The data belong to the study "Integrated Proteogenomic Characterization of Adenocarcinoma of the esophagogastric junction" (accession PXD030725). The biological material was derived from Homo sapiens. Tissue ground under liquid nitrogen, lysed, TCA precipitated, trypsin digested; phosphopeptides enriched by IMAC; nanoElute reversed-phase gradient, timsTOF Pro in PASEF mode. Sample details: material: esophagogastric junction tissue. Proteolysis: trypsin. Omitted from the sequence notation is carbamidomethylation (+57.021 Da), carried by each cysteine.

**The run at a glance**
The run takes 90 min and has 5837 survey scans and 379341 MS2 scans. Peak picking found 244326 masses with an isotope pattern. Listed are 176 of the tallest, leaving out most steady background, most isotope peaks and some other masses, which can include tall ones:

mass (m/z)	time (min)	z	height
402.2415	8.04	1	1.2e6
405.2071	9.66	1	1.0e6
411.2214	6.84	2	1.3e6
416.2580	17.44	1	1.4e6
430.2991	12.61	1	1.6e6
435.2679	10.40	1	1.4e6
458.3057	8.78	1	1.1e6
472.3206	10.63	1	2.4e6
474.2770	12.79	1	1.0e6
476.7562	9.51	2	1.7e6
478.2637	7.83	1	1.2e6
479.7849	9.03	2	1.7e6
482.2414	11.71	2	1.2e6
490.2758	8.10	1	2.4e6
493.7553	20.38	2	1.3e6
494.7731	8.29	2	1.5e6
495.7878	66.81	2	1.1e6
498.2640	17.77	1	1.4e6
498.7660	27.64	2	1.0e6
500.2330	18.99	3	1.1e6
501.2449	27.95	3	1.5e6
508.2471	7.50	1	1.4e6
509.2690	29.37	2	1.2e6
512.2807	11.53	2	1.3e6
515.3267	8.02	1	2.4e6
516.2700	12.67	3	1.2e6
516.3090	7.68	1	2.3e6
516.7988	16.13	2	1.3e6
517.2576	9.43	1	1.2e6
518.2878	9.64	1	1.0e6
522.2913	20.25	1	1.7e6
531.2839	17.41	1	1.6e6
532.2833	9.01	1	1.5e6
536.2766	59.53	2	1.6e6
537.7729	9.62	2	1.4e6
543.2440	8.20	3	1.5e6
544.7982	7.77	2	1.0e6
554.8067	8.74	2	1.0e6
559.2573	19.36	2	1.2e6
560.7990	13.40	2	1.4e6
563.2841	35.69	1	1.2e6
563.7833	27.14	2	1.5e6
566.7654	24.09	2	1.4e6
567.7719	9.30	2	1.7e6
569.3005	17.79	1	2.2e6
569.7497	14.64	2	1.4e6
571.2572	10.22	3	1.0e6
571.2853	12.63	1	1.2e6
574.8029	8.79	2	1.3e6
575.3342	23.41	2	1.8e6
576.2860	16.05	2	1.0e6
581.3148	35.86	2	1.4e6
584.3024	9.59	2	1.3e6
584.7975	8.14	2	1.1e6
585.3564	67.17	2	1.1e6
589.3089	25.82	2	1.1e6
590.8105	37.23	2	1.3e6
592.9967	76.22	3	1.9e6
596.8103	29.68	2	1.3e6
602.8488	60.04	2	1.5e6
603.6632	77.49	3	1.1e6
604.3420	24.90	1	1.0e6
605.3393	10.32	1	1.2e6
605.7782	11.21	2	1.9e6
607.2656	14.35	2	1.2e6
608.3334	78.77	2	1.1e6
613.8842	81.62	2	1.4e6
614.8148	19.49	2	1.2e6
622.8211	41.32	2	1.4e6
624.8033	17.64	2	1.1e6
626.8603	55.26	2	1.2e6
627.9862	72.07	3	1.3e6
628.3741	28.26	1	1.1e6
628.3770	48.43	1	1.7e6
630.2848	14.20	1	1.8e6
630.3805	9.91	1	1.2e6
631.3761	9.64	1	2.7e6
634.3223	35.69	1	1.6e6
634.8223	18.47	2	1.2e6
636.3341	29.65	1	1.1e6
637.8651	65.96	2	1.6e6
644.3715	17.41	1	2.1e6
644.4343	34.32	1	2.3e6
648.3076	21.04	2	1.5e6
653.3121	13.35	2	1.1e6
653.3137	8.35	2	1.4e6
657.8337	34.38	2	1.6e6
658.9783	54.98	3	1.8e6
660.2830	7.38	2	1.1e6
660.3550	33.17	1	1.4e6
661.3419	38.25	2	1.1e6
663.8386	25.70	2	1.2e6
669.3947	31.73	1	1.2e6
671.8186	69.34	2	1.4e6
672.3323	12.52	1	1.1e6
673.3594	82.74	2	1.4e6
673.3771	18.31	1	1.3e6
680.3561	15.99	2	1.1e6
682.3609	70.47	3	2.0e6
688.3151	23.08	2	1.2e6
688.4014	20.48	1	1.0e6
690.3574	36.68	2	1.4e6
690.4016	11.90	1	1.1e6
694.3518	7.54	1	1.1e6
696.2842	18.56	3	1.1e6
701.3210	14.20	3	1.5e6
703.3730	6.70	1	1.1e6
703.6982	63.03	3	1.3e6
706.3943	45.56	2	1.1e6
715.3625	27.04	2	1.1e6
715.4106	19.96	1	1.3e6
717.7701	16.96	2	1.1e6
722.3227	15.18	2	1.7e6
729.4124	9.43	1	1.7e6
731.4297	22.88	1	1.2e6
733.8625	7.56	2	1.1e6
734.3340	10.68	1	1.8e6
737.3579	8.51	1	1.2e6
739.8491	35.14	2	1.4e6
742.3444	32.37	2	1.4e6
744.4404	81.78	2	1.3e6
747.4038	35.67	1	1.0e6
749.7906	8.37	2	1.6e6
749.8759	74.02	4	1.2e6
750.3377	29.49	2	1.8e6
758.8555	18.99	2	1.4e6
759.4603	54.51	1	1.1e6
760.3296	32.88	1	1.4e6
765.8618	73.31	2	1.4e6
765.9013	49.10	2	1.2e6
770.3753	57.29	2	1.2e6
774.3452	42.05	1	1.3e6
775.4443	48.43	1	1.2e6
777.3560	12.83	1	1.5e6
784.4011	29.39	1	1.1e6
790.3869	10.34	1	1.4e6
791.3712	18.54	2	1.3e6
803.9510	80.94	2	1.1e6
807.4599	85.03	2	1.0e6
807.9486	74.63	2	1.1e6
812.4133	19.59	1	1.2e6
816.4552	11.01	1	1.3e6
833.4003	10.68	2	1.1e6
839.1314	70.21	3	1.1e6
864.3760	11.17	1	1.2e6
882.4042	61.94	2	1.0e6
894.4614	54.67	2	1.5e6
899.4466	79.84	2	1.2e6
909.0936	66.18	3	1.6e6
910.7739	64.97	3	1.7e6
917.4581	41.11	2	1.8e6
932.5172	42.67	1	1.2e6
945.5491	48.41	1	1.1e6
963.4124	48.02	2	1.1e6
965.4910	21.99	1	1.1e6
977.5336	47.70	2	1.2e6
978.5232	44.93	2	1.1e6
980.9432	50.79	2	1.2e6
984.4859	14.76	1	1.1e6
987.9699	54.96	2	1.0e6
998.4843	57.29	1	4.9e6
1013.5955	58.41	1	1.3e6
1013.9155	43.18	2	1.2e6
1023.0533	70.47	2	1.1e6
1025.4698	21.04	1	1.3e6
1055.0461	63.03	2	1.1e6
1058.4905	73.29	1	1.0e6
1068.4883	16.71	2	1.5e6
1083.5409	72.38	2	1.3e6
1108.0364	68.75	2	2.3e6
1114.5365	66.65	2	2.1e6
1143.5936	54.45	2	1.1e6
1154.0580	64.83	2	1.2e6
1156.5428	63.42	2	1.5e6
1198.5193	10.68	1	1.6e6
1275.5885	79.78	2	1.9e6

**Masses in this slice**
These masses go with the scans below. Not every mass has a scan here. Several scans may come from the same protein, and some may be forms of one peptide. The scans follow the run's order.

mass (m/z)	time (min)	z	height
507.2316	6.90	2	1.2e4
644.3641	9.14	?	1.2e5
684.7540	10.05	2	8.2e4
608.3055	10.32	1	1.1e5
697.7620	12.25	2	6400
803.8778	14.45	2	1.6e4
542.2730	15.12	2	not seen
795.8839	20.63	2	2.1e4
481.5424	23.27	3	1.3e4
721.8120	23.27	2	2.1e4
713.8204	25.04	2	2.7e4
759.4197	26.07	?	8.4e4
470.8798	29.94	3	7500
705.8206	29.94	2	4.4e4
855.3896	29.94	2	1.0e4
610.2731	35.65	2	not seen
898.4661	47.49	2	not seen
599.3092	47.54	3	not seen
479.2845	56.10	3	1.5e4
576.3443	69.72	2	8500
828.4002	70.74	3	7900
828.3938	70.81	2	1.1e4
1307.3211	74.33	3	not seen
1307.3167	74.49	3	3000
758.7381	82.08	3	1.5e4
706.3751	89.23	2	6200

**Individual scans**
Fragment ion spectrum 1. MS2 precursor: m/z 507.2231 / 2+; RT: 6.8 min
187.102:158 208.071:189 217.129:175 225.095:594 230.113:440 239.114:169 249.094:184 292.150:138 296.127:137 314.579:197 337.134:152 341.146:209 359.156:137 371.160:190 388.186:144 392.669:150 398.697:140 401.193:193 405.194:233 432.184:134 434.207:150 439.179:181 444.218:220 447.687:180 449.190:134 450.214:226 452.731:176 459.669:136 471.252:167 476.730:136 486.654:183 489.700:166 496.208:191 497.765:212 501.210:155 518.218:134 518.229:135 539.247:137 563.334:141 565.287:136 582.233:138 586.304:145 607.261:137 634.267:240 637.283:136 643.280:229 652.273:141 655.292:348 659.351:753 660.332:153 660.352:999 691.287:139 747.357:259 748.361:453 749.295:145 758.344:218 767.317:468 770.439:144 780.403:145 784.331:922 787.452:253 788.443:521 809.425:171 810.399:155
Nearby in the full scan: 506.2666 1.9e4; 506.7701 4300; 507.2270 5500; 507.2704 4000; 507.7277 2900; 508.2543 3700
Assignment: TQEHFTHN
Conf.: 85%
Alternatives: anything else (15%)
Ion assignments:
- 230.113: b2
- 341.146: b3-H2O
- 359.156: b3
- 371.160: y3
- 392.669: y6^2
- 432.184: b7-H2O^2
- 447.687: y7-H2O^2
- 496.208: b4
- 501.210: y4-NH3
- 518.229: y4
- 637.283: y5-H2O
- 643.280: b5
- 655.292: y5
- 767.317: y6-NH3
- 784.331: y6

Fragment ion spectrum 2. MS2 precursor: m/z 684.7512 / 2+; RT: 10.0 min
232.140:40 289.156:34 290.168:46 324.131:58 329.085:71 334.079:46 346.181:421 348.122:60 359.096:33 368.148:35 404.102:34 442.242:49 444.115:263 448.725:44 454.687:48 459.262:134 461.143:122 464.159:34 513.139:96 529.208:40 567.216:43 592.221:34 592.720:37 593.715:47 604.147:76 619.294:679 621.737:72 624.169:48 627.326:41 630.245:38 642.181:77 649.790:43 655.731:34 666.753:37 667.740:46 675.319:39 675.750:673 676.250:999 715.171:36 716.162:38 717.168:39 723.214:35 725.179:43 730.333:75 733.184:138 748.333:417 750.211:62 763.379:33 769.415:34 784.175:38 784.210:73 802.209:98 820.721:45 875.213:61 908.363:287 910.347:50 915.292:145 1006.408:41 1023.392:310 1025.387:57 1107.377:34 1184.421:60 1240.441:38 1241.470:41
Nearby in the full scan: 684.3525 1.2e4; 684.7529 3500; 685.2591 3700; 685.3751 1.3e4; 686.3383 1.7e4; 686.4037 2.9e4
Assignment: QGCDCECLGGGR
Conf.: 99%
Alternatives: -
Ion assignments:
- 232.140: y2
- 289.156: y3
- 329.085: b3-NH3
- 346.181: y4
- 442.242: y5-NH3
- 444.115: b4-NH3
- 454.687: y8^2
- 459.262: y5
- 461.143: b4
- 592.221: y10^2
- 592.720: y10^2 13C
- 604.147: b5-NH3
- 619.294: y6
- 675.750: parent-H2O^2
- 676.250: parent-NH3^2
- 730.333: y7-H2O
- 733.184: b6-NH3
- 748.333: y7
- 750.211: b6
- 908.363: y8
- 1023.392: y9
- 1240.441: y11

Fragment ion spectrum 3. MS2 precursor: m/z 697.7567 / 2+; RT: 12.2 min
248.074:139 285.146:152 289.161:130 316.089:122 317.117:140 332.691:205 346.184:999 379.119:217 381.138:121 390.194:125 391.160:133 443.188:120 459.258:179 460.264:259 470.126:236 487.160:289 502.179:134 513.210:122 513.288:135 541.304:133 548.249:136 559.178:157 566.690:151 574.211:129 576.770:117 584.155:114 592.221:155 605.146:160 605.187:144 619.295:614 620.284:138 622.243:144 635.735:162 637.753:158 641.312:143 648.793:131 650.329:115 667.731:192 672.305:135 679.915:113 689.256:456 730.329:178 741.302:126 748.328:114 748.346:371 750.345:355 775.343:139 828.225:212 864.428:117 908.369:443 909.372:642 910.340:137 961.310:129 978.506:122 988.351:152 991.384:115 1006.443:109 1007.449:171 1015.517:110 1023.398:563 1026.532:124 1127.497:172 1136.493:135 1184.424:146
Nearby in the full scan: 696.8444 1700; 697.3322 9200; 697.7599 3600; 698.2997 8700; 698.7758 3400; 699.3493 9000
Against scan 2, the neutral mass is about 26.01 Da heavier. Recurring here: scan 2's y3, y4, y5, y6, y7, y8, y9 and y10^2. Shifted by that mass: scan 2's b4 to 487.160.
Assignment: (+26)-QGCDCECLGGGR
Conf.: 85%
Alternatives: anything else (15%)
Ion assignments:
- 289.161: y3
- 346.184: y4
- 459.258: y5
- 470.126: b4-NH3
- 487.160: b4
- 592.221: y10^2
- 619.295: y6
- 689.256: parent-NH3^2
- 730.329: y7-H2O
- 748.346: y7
- 908.369: y8
- 1023.398: y9

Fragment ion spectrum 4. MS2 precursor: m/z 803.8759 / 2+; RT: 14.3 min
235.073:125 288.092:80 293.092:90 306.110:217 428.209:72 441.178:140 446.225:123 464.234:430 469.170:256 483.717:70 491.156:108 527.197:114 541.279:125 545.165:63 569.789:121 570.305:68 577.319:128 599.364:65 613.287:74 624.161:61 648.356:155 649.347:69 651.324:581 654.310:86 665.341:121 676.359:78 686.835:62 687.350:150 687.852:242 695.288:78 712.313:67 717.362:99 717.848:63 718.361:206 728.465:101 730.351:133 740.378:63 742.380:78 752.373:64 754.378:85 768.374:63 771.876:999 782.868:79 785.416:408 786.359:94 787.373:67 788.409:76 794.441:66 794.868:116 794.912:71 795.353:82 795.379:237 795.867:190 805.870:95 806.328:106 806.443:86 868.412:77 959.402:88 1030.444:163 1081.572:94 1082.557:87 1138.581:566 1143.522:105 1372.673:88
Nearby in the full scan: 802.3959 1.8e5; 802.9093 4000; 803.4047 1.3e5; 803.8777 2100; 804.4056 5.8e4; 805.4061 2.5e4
Assignment: SM(ox)AYGPAQHAISTEK
Conf.: 99%
Alternatives: -
Ion assignments:
- 235.073: b2
- 306.110: b3
- 441.178: a4
- 446.225: y4-H2O
- 464.234: y4
- 469.170: b4
- 541.279: y10^2
- 569.789: y11^2
- 577.319: y5
- 648.356: y6
- 651.324: y12^2
- 686.835: y13^2
- 768.374: y7-NH3
- 771.876: parent-CH4SO^2
- 785.416: y7
- 794.868: parent-H2O^2
- 795.379: parent-NH3^2
- 959.402: b9
- 1030.444: b10
- 1081.572: y10
- 1138.581: y11
- 1143.522: b11
- 1372.673: y13

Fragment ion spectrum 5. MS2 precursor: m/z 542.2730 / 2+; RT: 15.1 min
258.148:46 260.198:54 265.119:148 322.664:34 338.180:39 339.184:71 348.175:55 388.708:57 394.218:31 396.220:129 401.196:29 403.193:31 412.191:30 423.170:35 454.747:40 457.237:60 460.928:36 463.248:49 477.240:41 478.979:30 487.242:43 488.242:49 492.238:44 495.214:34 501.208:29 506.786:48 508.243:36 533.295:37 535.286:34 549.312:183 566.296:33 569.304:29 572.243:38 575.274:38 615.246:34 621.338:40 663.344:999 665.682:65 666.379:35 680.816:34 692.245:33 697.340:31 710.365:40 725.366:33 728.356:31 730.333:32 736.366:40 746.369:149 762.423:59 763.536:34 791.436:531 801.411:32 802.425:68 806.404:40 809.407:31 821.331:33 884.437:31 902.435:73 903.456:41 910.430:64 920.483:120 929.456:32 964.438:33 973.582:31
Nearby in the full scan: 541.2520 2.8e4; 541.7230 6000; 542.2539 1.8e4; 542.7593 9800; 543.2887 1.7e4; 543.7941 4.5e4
Assignment: YEKPLDYR
Conf.: 99%
Alternatives: -
Ion assignments:
- 265.119: a2
- 338.180: y2
- 396.220: y6^2
- 403.193: b3-H2O
- 566.296: y4
- 663.344: y5
- 728.356: b6-H2O
- 746.369: b6
- 791.436: y6
- 903.456: y7-NH3
- 920.483: y7

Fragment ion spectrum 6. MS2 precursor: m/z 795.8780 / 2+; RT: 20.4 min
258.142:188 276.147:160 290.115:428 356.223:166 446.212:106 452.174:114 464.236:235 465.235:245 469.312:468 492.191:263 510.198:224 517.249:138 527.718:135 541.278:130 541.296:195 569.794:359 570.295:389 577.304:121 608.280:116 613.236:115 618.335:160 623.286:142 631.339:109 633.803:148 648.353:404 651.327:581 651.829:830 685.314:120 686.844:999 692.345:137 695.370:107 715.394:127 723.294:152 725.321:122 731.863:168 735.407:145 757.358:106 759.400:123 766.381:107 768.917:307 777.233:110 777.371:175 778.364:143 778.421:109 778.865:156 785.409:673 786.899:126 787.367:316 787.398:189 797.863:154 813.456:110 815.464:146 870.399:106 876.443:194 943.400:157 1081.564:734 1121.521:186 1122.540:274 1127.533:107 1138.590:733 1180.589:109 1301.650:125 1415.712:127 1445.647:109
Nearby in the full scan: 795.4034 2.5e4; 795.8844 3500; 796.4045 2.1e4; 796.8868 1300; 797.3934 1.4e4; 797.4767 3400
Compared with scan 4, this peptide measures about 16.00 Da lighter. Recurring here: that scan's y6, y7, y10, y10^2, y11, y11^2, y12^2 and y13^2. Moved by the same mass: that scan's b3 to 290.115, b9 to 943.400, b11 to 1127.533.
Assignment: SMAYGPAQHAISTEK
Conf.: 99%
Alternatives: -
Ion assignments:
- 258.142: y2-H2O
- 290.115: b3
- 464.236: y4
- 492.191: b5-H2O
- 510.198: b5
- 541.278: y10^2
- 569.794: y11^2
- 570.295: y11^2 13C
- 618.335: int. PAQHAI
- 631.339: y6-NH3
- 648.353: y6
- 651.327: y12^2
- 651.829: y12^2 13C
- 686.844: y13^2
- 785.409: y7
- 787.367: parent-NH3^2
- 943.400: b9
- 1081.564: y10
- 1127.533: b11
- 1138.590: y11
- 1301.650: y12

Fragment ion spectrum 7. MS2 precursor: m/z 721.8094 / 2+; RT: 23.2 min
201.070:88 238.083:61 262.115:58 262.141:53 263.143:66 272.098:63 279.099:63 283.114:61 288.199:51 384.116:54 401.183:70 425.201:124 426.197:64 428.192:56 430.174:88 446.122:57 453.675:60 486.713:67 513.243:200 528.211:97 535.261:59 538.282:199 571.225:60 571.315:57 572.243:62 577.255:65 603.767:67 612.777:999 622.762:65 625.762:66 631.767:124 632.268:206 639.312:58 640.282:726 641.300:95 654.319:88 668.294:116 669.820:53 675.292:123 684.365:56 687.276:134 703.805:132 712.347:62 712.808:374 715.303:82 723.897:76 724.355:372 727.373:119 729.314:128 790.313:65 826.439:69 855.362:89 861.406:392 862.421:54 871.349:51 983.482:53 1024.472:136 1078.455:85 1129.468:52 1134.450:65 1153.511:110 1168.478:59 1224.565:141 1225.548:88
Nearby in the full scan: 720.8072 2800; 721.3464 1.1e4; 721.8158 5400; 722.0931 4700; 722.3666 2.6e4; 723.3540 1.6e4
Assignment: W(diox)AEYHADIYDK
Conf.: 90%
Alternatives: -
Ion assignments:
- 262.115: a2
- 262.141: y2
- 272.098: b2-H2O
- 279.099: int. YD
- 425.201: y3
- 430.174: int. EYH
- 538.282: y4
- 577.255: y9^2
- 603.767: y10-H2O^2
- 612.777: y10^2
- 712.808: parent-H2O^2
- 724.355: y6
- 790.313: b6
- 861.406: y7
- 1024.472: y8
- 1153.511: y9
- 1224.565: y10

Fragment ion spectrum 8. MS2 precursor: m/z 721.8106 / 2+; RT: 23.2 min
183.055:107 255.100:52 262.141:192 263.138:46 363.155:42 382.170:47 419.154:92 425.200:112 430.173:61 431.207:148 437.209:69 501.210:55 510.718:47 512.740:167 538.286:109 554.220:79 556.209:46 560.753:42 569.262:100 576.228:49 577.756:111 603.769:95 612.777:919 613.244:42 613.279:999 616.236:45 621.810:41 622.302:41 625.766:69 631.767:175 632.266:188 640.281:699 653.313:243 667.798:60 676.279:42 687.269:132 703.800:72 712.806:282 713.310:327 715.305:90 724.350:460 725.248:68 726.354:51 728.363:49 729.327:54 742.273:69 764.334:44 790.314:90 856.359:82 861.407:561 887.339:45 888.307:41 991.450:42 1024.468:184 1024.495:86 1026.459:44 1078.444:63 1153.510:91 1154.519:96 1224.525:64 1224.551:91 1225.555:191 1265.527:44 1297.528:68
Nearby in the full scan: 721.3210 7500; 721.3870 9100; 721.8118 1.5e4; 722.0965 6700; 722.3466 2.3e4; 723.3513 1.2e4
Same precursor as scan 7 and at about the same time. Recurring here: scan 7's y3, y4, y6, y7, y8, y9, y10 and y10^2.
Assignment: W(diox)AEYHADIYDK
Conf.: 90%
Alternatives: -
Ion assignments:
- 262.141: y2
- 419.154: b3
- 425.200: y3
- 430.173: int. EYH
- 431.207: y7^2
- 501.210: int. AEYH
- 512.740: y8^2
- 538.286: y4
- 603.769: y10-H2O^2
- 612.777: y10^2
- 613.279: y10^2 13C
- 653.313: y5
- 712.806: parent-H2O^2
- 713.310: parent-H2O^2 13C
- 724.350: y6
- 790.314: b6
- 861.407: y7
- 887.339: b7-H2O
- 1024.468: y8
- 1153.510: y9
- 1154.519: y9 13C
- 1224.551: y10

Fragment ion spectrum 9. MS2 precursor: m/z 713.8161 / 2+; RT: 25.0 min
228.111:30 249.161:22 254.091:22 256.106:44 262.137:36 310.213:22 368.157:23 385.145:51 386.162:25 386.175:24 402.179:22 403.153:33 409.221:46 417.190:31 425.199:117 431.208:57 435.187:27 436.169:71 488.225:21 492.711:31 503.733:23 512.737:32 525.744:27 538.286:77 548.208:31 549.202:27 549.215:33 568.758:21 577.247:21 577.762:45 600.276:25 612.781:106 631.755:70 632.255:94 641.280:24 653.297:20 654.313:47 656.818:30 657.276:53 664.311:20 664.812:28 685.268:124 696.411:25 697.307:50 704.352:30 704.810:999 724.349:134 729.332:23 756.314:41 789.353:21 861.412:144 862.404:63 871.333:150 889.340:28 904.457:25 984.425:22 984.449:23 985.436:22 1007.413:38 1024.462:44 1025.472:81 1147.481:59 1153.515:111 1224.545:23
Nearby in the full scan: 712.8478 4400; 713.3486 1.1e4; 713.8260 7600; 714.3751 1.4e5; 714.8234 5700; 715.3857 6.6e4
Compared with scan 7, the neutral mass is about 15.99 Da lighter. Recurring here: that scan's y3, y4, y6, y7, y8, y9, y10 and y10^2.
Assignment: W(ox)AEYHADIYDK
Conf.: 90%
Alternatives: -
Ion assignments:
- 256.106: b2-H2O
- 262.137: y2
- 385.145: b3-H2O
- 425.199: y3
- 431.208: y7^2
- 436.169: b7-H2O^2
- 492.711: b8-H2O^2
- 503.733: y8-H2O^2
- 512.737: y8^2
- 538.286: y4
- 548.208: b4-H2O
- 568.758: y9-NH3^2
- 612.781: y10^2
- 631.755: b10-H2O^2
- 632.255: b10-H2O^2 13C
- 685.268: b5-H2O
- 704.810: parent-H2O^2
- 724.349: y6
- 756.314: b6-H2O
- 861.412: y7
- 871.333: b7-H2O
- 889.340: b7
- 984.425: b8-H2O
- 985.436: b8-H2O 13C
- 1024.462: y8
- 1147.481: b9-H2O
- 1153.515: y9
- 1224.545: y10

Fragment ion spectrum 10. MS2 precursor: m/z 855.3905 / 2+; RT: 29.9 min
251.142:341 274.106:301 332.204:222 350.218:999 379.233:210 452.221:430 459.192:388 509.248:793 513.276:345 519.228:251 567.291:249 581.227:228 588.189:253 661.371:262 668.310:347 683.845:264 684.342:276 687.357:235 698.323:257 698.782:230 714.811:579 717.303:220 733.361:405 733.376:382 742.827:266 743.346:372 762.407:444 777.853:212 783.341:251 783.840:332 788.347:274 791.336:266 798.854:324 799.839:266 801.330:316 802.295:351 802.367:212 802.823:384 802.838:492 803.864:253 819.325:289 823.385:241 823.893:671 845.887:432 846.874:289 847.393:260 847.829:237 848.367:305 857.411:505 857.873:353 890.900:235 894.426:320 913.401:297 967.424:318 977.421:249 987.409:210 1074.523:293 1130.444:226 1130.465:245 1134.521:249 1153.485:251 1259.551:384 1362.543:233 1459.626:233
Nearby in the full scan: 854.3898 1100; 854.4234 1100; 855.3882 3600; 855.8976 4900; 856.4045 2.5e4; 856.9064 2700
Assignment: IHVYGYSM(ox)AYGPAQH
Conf.: 99%
Alternatives: -
Ion assignments:
- 332.204: b3-H2O
- 350.218: b3
- 452.221: y4
- 509.248: y5
- 513.276: b4
- 733.361: b6
- 743.346: y7
- 777.853: b14^2
- 798.854: y14^2
- 823.385: parent-CH4SO^2
- 846.874: parent-NH3^2
- 967.424: b8
- 977.421: y9
- 1459.626: y13

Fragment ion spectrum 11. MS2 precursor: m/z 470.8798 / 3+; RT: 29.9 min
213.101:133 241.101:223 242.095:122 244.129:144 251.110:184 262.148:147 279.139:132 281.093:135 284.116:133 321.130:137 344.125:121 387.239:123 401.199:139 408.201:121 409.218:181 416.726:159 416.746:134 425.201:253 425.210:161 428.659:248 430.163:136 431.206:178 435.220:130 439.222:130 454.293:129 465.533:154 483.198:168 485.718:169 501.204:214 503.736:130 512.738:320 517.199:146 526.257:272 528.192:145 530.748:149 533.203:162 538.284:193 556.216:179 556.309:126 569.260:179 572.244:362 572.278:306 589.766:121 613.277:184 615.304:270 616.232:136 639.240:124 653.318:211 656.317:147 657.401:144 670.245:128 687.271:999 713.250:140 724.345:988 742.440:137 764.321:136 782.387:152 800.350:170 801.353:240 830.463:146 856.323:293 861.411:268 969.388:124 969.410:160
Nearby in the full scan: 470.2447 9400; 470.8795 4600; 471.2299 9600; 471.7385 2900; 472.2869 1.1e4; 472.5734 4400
Compared with scan 9, the neutral mass is about 16.00 Da lighter. Shared peaks include that scan's y3, y4, y6, y7, y7^2 and y8^2.
Assignment: WAEYHADIYDK
Conf.: 99%
Alternatives: -
Ion assignments:
- 213.101: y3^2
- 244.129: y2-H2O
- 425.201: y3
- 431.206: y7^2
- 501.204: int. AEYH
- 503.736: y8-H2O^2
- 512.738: y8^2
- 538.284: y4
- 724.345: y6
- 861.411: y7

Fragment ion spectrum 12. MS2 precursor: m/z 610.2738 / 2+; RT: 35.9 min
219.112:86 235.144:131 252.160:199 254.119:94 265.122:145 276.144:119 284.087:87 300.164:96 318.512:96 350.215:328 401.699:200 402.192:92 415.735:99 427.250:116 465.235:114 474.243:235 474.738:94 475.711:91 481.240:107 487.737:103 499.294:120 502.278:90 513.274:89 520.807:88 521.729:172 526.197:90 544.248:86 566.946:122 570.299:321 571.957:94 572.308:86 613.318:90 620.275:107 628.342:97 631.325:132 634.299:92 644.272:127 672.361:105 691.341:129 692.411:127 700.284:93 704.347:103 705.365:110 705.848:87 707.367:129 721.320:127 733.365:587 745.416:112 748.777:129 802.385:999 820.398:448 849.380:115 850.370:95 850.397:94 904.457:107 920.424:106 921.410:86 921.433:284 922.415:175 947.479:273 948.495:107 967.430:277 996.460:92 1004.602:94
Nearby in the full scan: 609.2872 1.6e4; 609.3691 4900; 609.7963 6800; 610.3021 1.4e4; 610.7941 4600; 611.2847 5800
Against scan 10, this peptide measures about 490.23 Da lighter. Shared peaks include scan 10's b3, b4, b6 and b8.
Assignment: IHVYGYSM(ox)AY
Conf.: 99%
Alternatives: -
Ion assignments:
- 350.215: b3
- 401.699: b7-H2O^2
- 513.274: b4
- 570.299: b5
- 705.365: a6
- 733.365: b6
- 802.385: b7-H2O
- 820.398: b7
- 967.430: b8

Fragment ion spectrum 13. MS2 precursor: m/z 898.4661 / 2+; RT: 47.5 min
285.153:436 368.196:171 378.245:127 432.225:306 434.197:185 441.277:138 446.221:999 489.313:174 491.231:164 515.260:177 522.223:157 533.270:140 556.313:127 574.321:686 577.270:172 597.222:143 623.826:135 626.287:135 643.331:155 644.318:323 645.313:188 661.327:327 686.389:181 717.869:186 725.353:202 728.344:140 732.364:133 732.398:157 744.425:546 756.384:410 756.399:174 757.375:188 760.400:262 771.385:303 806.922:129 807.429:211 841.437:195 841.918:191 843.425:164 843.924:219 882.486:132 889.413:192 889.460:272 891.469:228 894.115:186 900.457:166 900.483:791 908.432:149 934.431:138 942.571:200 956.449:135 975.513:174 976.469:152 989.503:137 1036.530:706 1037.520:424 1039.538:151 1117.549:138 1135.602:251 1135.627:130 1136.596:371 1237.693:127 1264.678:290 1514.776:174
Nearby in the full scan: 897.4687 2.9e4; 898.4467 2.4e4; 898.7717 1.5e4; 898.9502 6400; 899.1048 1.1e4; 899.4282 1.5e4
Assignment: NAVFTQVYEGLKPSDK
Conf.: 99%
Alternatives: -
Ion assignments:
- 285.153: b3
- 432.225: b4
- 446.221: y4
- 515.260: b5-H2O
- 533.270: b5
- 556.313: y5-H2O
- 574.321: y5
- 623.826: y11-NH3^2
- 643.331: b6-H2O
- 661.327: b6
- 732.398: a7
- 744.425: y7
- 756.384: y13^2
- 760.400: b7
- 841.437: y15^2
- 889.460: parent-H2O^2
- 1036.530: y9
- 1135.602: y10

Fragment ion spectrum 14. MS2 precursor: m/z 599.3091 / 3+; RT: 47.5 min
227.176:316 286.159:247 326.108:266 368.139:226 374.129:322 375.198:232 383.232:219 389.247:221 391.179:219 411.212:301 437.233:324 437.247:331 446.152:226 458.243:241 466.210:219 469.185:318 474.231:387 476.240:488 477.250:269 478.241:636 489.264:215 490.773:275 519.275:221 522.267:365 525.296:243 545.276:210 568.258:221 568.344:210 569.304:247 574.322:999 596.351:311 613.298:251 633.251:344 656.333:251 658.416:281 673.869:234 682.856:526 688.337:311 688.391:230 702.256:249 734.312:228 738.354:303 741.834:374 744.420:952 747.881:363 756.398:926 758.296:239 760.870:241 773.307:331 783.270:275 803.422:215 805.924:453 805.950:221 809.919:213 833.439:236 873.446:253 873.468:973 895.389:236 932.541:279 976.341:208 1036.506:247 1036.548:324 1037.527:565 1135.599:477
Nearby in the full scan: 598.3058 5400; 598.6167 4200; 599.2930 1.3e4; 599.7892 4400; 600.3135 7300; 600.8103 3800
Same neutral mass as scan 13, in a different charge state and at about the same time. Recurring here: scan 13's y5, y7, y9, y10 and y13^2.
Assignment: NAVFTQVYEGLKPSDK
Conf.: 99%
Alternatives: -
Ion assignments:
- 437.233: y8^2
- 574.322: y5
- 682.856: y12^2
- 744.420: y7
- 747.881: y13-NH3^2
- 756.398: y13^2
- 805.924: y14^2
- 873.468: y8
- 1036.548: y9
- 1135.599: y10

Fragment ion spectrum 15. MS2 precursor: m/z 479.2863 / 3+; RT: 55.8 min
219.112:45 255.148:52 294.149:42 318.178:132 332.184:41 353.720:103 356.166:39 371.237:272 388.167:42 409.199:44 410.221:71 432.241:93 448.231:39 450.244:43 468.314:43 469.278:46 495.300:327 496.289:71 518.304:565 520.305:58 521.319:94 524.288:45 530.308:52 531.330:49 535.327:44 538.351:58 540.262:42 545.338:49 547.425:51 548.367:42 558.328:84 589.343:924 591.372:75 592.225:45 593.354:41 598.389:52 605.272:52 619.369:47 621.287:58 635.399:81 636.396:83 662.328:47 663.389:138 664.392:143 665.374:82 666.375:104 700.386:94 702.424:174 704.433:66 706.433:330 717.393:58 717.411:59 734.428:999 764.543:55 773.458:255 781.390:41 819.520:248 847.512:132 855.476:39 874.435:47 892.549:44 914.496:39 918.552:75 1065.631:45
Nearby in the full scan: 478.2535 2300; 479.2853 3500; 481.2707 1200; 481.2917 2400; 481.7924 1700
Assignment: AGRPLPAALAFVPR
Conf.: 90%
Alternatives: -
Ion assignments:
- 219.112: int. AF
- 255.148: y2-NH3
- 318.178: int. AFV
- 371.237: y3
- 495.300: b5
- 518.304: y4
- 589.343: y5
- 663.389: b7
- 702.424: y6
- 706.433: a8
- 717.411: b8-NH3
- 734.428: b8
- 773.458: y7
- 819.520: a9
- 847.512: b9
- 918.552: b10
- 1065.631: b11

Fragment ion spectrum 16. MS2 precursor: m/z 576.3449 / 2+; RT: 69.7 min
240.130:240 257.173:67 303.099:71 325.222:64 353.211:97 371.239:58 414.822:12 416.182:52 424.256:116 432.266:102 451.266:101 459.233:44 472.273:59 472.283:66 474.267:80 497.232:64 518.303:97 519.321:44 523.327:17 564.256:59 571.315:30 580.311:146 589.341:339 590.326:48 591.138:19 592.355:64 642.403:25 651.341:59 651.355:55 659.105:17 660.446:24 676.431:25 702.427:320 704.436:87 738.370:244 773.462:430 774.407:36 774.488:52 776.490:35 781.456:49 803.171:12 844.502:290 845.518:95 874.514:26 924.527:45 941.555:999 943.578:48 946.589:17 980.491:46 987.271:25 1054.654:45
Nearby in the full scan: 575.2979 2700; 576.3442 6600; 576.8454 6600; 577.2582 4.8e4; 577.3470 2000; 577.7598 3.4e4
Compared with scan 15, the neutral mass is about 284.16 Da lighter. The peaks in common include scan 15's y3, y4, y5, y6 and y7. Moved by the same mass: scan 15's b11 to 781.456 (b8 here).
Assignment: PLPAALAFVPR
Conf.: 99%
Alternatives: -
Ion assignments:
- 371.239: y3
- 424.256: int. PAALA
- 432.266: b5-H2O
- 518.303: y4
- 589.341: y5
- 702.427: y6
- 773.462: y7
- 781.456: b8
- 844.502: y8
- 924.527: y9-NH3
- 941.555: y9

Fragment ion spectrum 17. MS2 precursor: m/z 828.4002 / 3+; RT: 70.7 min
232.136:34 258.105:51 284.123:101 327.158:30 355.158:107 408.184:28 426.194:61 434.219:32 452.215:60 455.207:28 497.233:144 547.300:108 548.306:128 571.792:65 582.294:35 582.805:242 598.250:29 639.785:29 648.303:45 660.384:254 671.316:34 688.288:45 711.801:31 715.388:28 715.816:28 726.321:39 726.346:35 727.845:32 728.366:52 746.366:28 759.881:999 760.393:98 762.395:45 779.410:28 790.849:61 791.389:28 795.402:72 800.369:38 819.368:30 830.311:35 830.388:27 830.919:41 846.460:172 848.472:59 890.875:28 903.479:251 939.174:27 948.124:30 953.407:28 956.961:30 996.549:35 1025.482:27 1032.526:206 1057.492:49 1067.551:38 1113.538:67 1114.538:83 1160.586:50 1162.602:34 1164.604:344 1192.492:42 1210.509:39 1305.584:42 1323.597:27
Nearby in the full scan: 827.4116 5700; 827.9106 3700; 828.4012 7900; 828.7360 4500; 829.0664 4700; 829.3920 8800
Assignment: EQLAEHLGDCGLQEGWLLVCR
Conf.: 99%
Alternatives: -
Ion assignments:
- 258.105: b2
- 434.219: y3
- 497.233: b9^2
- 547.300: y4
- 571.792: y9-H2O^2
- 660.384: y5
- 726.321: b13^2
- 790.849: b14^2
- 819.368: b15^2
- 846.460: y6
- 903.479: y7
- 956.961: y16^2
- 1025.482: b18^2
- 1032.526: y8
- 1113.538: y19^2
- 1160.586: y9
- 1192.492: b11-H2O
- 1210.509: b11
- 1305.584: b12-H2O
- 1323.597: b12

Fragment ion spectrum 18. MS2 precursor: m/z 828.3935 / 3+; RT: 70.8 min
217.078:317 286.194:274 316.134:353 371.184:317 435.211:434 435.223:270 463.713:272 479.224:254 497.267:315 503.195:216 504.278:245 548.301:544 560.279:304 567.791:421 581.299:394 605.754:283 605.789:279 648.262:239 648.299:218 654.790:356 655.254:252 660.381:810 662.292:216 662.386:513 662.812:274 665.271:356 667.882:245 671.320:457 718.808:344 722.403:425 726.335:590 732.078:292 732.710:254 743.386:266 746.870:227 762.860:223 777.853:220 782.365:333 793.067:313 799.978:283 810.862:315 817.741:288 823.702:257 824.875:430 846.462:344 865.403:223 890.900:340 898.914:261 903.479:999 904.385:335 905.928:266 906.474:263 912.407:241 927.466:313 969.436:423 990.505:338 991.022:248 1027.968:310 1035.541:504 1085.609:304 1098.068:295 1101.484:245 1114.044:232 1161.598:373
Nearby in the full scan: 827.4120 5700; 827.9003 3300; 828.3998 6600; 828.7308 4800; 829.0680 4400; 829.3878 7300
Assignment: EQLAEHLGDCGLQEGWLLVCR
Conf.: 45%
Alternatives: anything else (55%)
Ion assignments:
- 371.184: b3
- 605.754: b11^2
- 660.381: y5
- 662.292: b12^2
- 726.335: b13^2
- 810.862: b15-NH3^2
- 846.462: y6
- 903.479: y7
- 912.407: b16^2

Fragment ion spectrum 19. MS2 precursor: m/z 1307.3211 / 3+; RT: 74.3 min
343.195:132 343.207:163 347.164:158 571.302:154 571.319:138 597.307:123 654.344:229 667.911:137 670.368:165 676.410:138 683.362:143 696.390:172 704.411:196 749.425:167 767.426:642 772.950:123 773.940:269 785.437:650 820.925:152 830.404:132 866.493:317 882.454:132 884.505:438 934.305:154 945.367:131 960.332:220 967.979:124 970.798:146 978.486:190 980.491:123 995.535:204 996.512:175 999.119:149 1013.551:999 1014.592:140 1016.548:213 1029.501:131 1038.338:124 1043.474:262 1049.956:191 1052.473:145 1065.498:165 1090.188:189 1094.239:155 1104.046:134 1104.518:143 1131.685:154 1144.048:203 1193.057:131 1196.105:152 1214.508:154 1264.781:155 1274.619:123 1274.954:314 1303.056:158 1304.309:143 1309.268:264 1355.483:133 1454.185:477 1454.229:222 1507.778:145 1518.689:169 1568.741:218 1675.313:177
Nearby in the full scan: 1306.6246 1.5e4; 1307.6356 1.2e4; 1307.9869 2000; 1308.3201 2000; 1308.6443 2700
Assignment: TLQVETLVEPPEPCAEPAAFGDTLHIHYTGSLVDGR
Conf.: 60%
Alternatives: anything else (40%)
Ion assignments:
- 343.195: b3
- 347.164: y3
- 571.302: b5
- 654.344: b6-H2O
- 767.426: b7-H2O
- 785.437: b7
- 866.493: b8-H2O
- 884.505: b8
- 995.535: b9-H2O
- 996.512: b9-NH3
- 1013.551: b9
- 1454.185: y27^2
- 1518.689: y28^2
- 1675.313: y31^2

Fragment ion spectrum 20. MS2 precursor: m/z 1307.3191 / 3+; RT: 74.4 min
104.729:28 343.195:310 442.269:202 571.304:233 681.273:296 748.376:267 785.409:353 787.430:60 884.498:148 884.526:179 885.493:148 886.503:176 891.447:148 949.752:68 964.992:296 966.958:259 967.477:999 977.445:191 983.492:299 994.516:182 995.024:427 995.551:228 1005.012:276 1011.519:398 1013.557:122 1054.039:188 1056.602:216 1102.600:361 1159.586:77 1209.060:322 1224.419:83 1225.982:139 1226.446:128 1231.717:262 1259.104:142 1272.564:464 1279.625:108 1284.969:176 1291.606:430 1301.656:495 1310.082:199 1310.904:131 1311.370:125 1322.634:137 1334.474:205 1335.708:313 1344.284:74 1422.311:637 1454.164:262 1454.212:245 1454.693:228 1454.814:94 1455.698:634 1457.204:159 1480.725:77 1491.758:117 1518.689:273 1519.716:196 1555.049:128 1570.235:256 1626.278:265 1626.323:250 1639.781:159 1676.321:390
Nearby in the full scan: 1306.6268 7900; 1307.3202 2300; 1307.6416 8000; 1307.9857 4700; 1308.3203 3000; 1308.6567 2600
Assignment: TLQVETLVEPPEPCAEPAAFGDTLHIHYTGSLVDGR
Conf.: 60%
Alternatives: anything else (40%)
Ion assignments:
- 343.195: b3
- 442.269: b4
- 571.304: b5
- 884.498: b8
- 967.477: y9
- 995.551: b9-H2O
- 1013.557: b9
- 1301.656: parent-NH3^3
- 1454.212: y27^2
- 1518.689: y28^2

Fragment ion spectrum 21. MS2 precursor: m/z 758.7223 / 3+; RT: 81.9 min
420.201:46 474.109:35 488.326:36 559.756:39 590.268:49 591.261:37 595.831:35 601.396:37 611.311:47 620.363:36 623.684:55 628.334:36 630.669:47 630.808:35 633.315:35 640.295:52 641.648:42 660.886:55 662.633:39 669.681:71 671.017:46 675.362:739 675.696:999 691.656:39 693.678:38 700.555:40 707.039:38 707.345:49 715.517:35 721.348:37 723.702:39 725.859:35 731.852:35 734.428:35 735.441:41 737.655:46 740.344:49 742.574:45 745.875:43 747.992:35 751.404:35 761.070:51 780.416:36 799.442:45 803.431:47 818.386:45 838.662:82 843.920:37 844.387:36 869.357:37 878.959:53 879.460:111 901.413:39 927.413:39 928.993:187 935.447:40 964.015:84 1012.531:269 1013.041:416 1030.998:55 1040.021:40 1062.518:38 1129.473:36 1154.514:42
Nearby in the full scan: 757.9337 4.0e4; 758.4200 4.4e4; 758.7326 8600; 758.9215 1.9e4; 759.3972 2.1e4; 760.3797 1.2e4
Assignment: SYPAVCEFLQHNNLLSILR
Conf.: 65%
Alternatives: anything else (35%)
Ion assignments:
- 488.326: y4
- 595.831: y10-NH3^2
- 601.396: y5
- 660.886: y11^2
- 675.362: y17^3
- 675.696: y17^3 13C
- 734.428: y12^2
- 878.959: y14^2
- 879.460: y14^2 13C
- 964.015: y16^2
- 1012.531: y17^2
- 1013.041: y17^2 13C

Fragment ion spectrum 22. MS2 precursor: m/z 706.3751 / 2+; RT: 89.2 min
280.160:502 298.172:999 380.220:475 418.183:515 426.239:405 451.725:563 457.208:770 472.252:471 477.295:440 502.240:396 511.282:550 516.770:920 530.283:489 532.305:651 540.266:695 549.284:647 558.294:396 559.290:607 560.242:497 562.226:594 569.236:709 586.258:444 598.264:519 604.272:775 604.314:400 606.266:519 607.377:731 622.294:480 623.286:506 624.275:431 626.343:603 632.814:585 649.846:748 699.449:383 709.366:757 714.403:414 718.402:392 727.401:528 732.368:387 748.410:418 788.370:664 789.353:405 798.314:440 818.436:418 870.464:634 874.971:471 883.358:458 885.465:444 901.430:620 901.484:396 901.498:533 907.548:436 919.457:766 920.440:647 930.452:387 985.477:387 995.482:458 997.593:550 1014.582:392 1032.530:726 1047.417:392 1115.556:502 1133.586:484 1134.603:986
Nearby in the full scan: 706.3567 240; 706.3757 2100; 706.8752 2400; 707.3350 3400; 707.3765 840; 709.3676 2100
Assignment: SQTTGFPSLITIF
Conf.: 60%
Alternatives: anything else (40%)
Ion assignments:
- 380.220: y3
- 457.208: b5-H2O
- 604.272: b6-H2O
- 622.294: b6
- 788.370: b8-H2O
- 789.353: b8-NH3
- 901.430: b9-H2O
- 919.457: b9
- 1032.530: b10
- 1133.586: b11

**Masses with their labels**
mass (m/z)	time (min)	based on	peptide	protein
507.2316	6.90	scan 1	TQEHFTHN	PPP3CA
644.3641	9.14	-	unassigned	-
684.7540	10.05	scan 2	QGCDCECLGGGR	PHPT1
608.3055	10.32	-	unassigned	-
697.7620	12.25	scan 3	(+26)-QGCDCECLGGGR	PHPT1
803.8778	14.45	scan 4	SM(ox)AYGPAQHAISTEK	PHPT1
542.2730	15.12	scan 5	YEKPLDYR	HECTD3
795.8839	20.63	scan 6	SMAYGPAQHAISTEK	PHPT1
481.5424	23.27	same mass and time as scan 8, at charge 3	W(diox)AEYHADIYDK	PHPT1
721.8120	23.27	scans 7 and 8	W(diox)AEYHADIYDK	PHPT1
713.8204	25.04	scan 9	W(ox)AEYHADIYDK	PHPT1
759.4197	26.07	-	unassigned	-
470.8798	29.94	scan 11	WAEYHADIYDK	PHPT1
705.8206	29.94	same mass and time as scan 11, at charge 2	WAEYHADIYDK	PHPT1
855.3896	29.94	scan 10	IHVYGYSM(ox)AYGPAQH	PHPT1
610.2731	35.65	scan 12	IHVYGYSM(ox)AY	PHPT1
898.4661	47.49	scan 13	NAVFTQVYEGLKPSDK	HECTD3
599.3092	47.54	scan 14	NAVFTQVYEGLKPSDK	HECTD3
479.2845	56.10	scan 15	AGRPLPAALAFVPR	HECTD3
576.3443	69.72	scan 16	PLPAALAFVPR	HECTD3
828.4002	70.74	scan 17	EQLAEHLGDCGLQEGWLLVCR	HECTD3
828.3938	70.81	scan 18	EQLAEHLGDCGLQEGWLLVCR (only a guess)	HECTD3, if the peptide is right
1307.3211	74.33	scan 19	TLQVETLVEPPEPCAEPAAFGDTLHIHYTGSLVDGR (uncertain)	FKBP11, if the peptide is right
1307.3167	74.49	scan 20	TLQVETLVEPPEPCAEPAAFGDTLHIHYTGSLVDGR (uncertain)	FKBP11, if the peptide is right
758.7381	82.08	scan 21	SYPAVCEFLQHNNLLSILR (uncertain)	PPP3CA, if the peptide is right
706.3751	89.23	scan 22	SQTTGFPSLITIF (uncertain)	PPP3CA (or a close relative), if the peptide is right

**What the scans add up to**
- Scans 2, 3, 4, 6, 7, 8, 9, 10, 11 and 12: 5 peptides of 14 kDa phosphohistidine phosphatase (PHPT1, Q9NRX4). These scans cover residues 49-59, 67-78 and 88-108 of its 125 residues.
- Scans 5, 13, 14, 15, 16 and 17: 5 peptides of E3 ubiquitin-protein ligase HECTD3 (HECTD3, Q5T447). These scans cover residues 32-45, 124-144 and 496-519 of its 861 residues. Scan 18 may belong here too.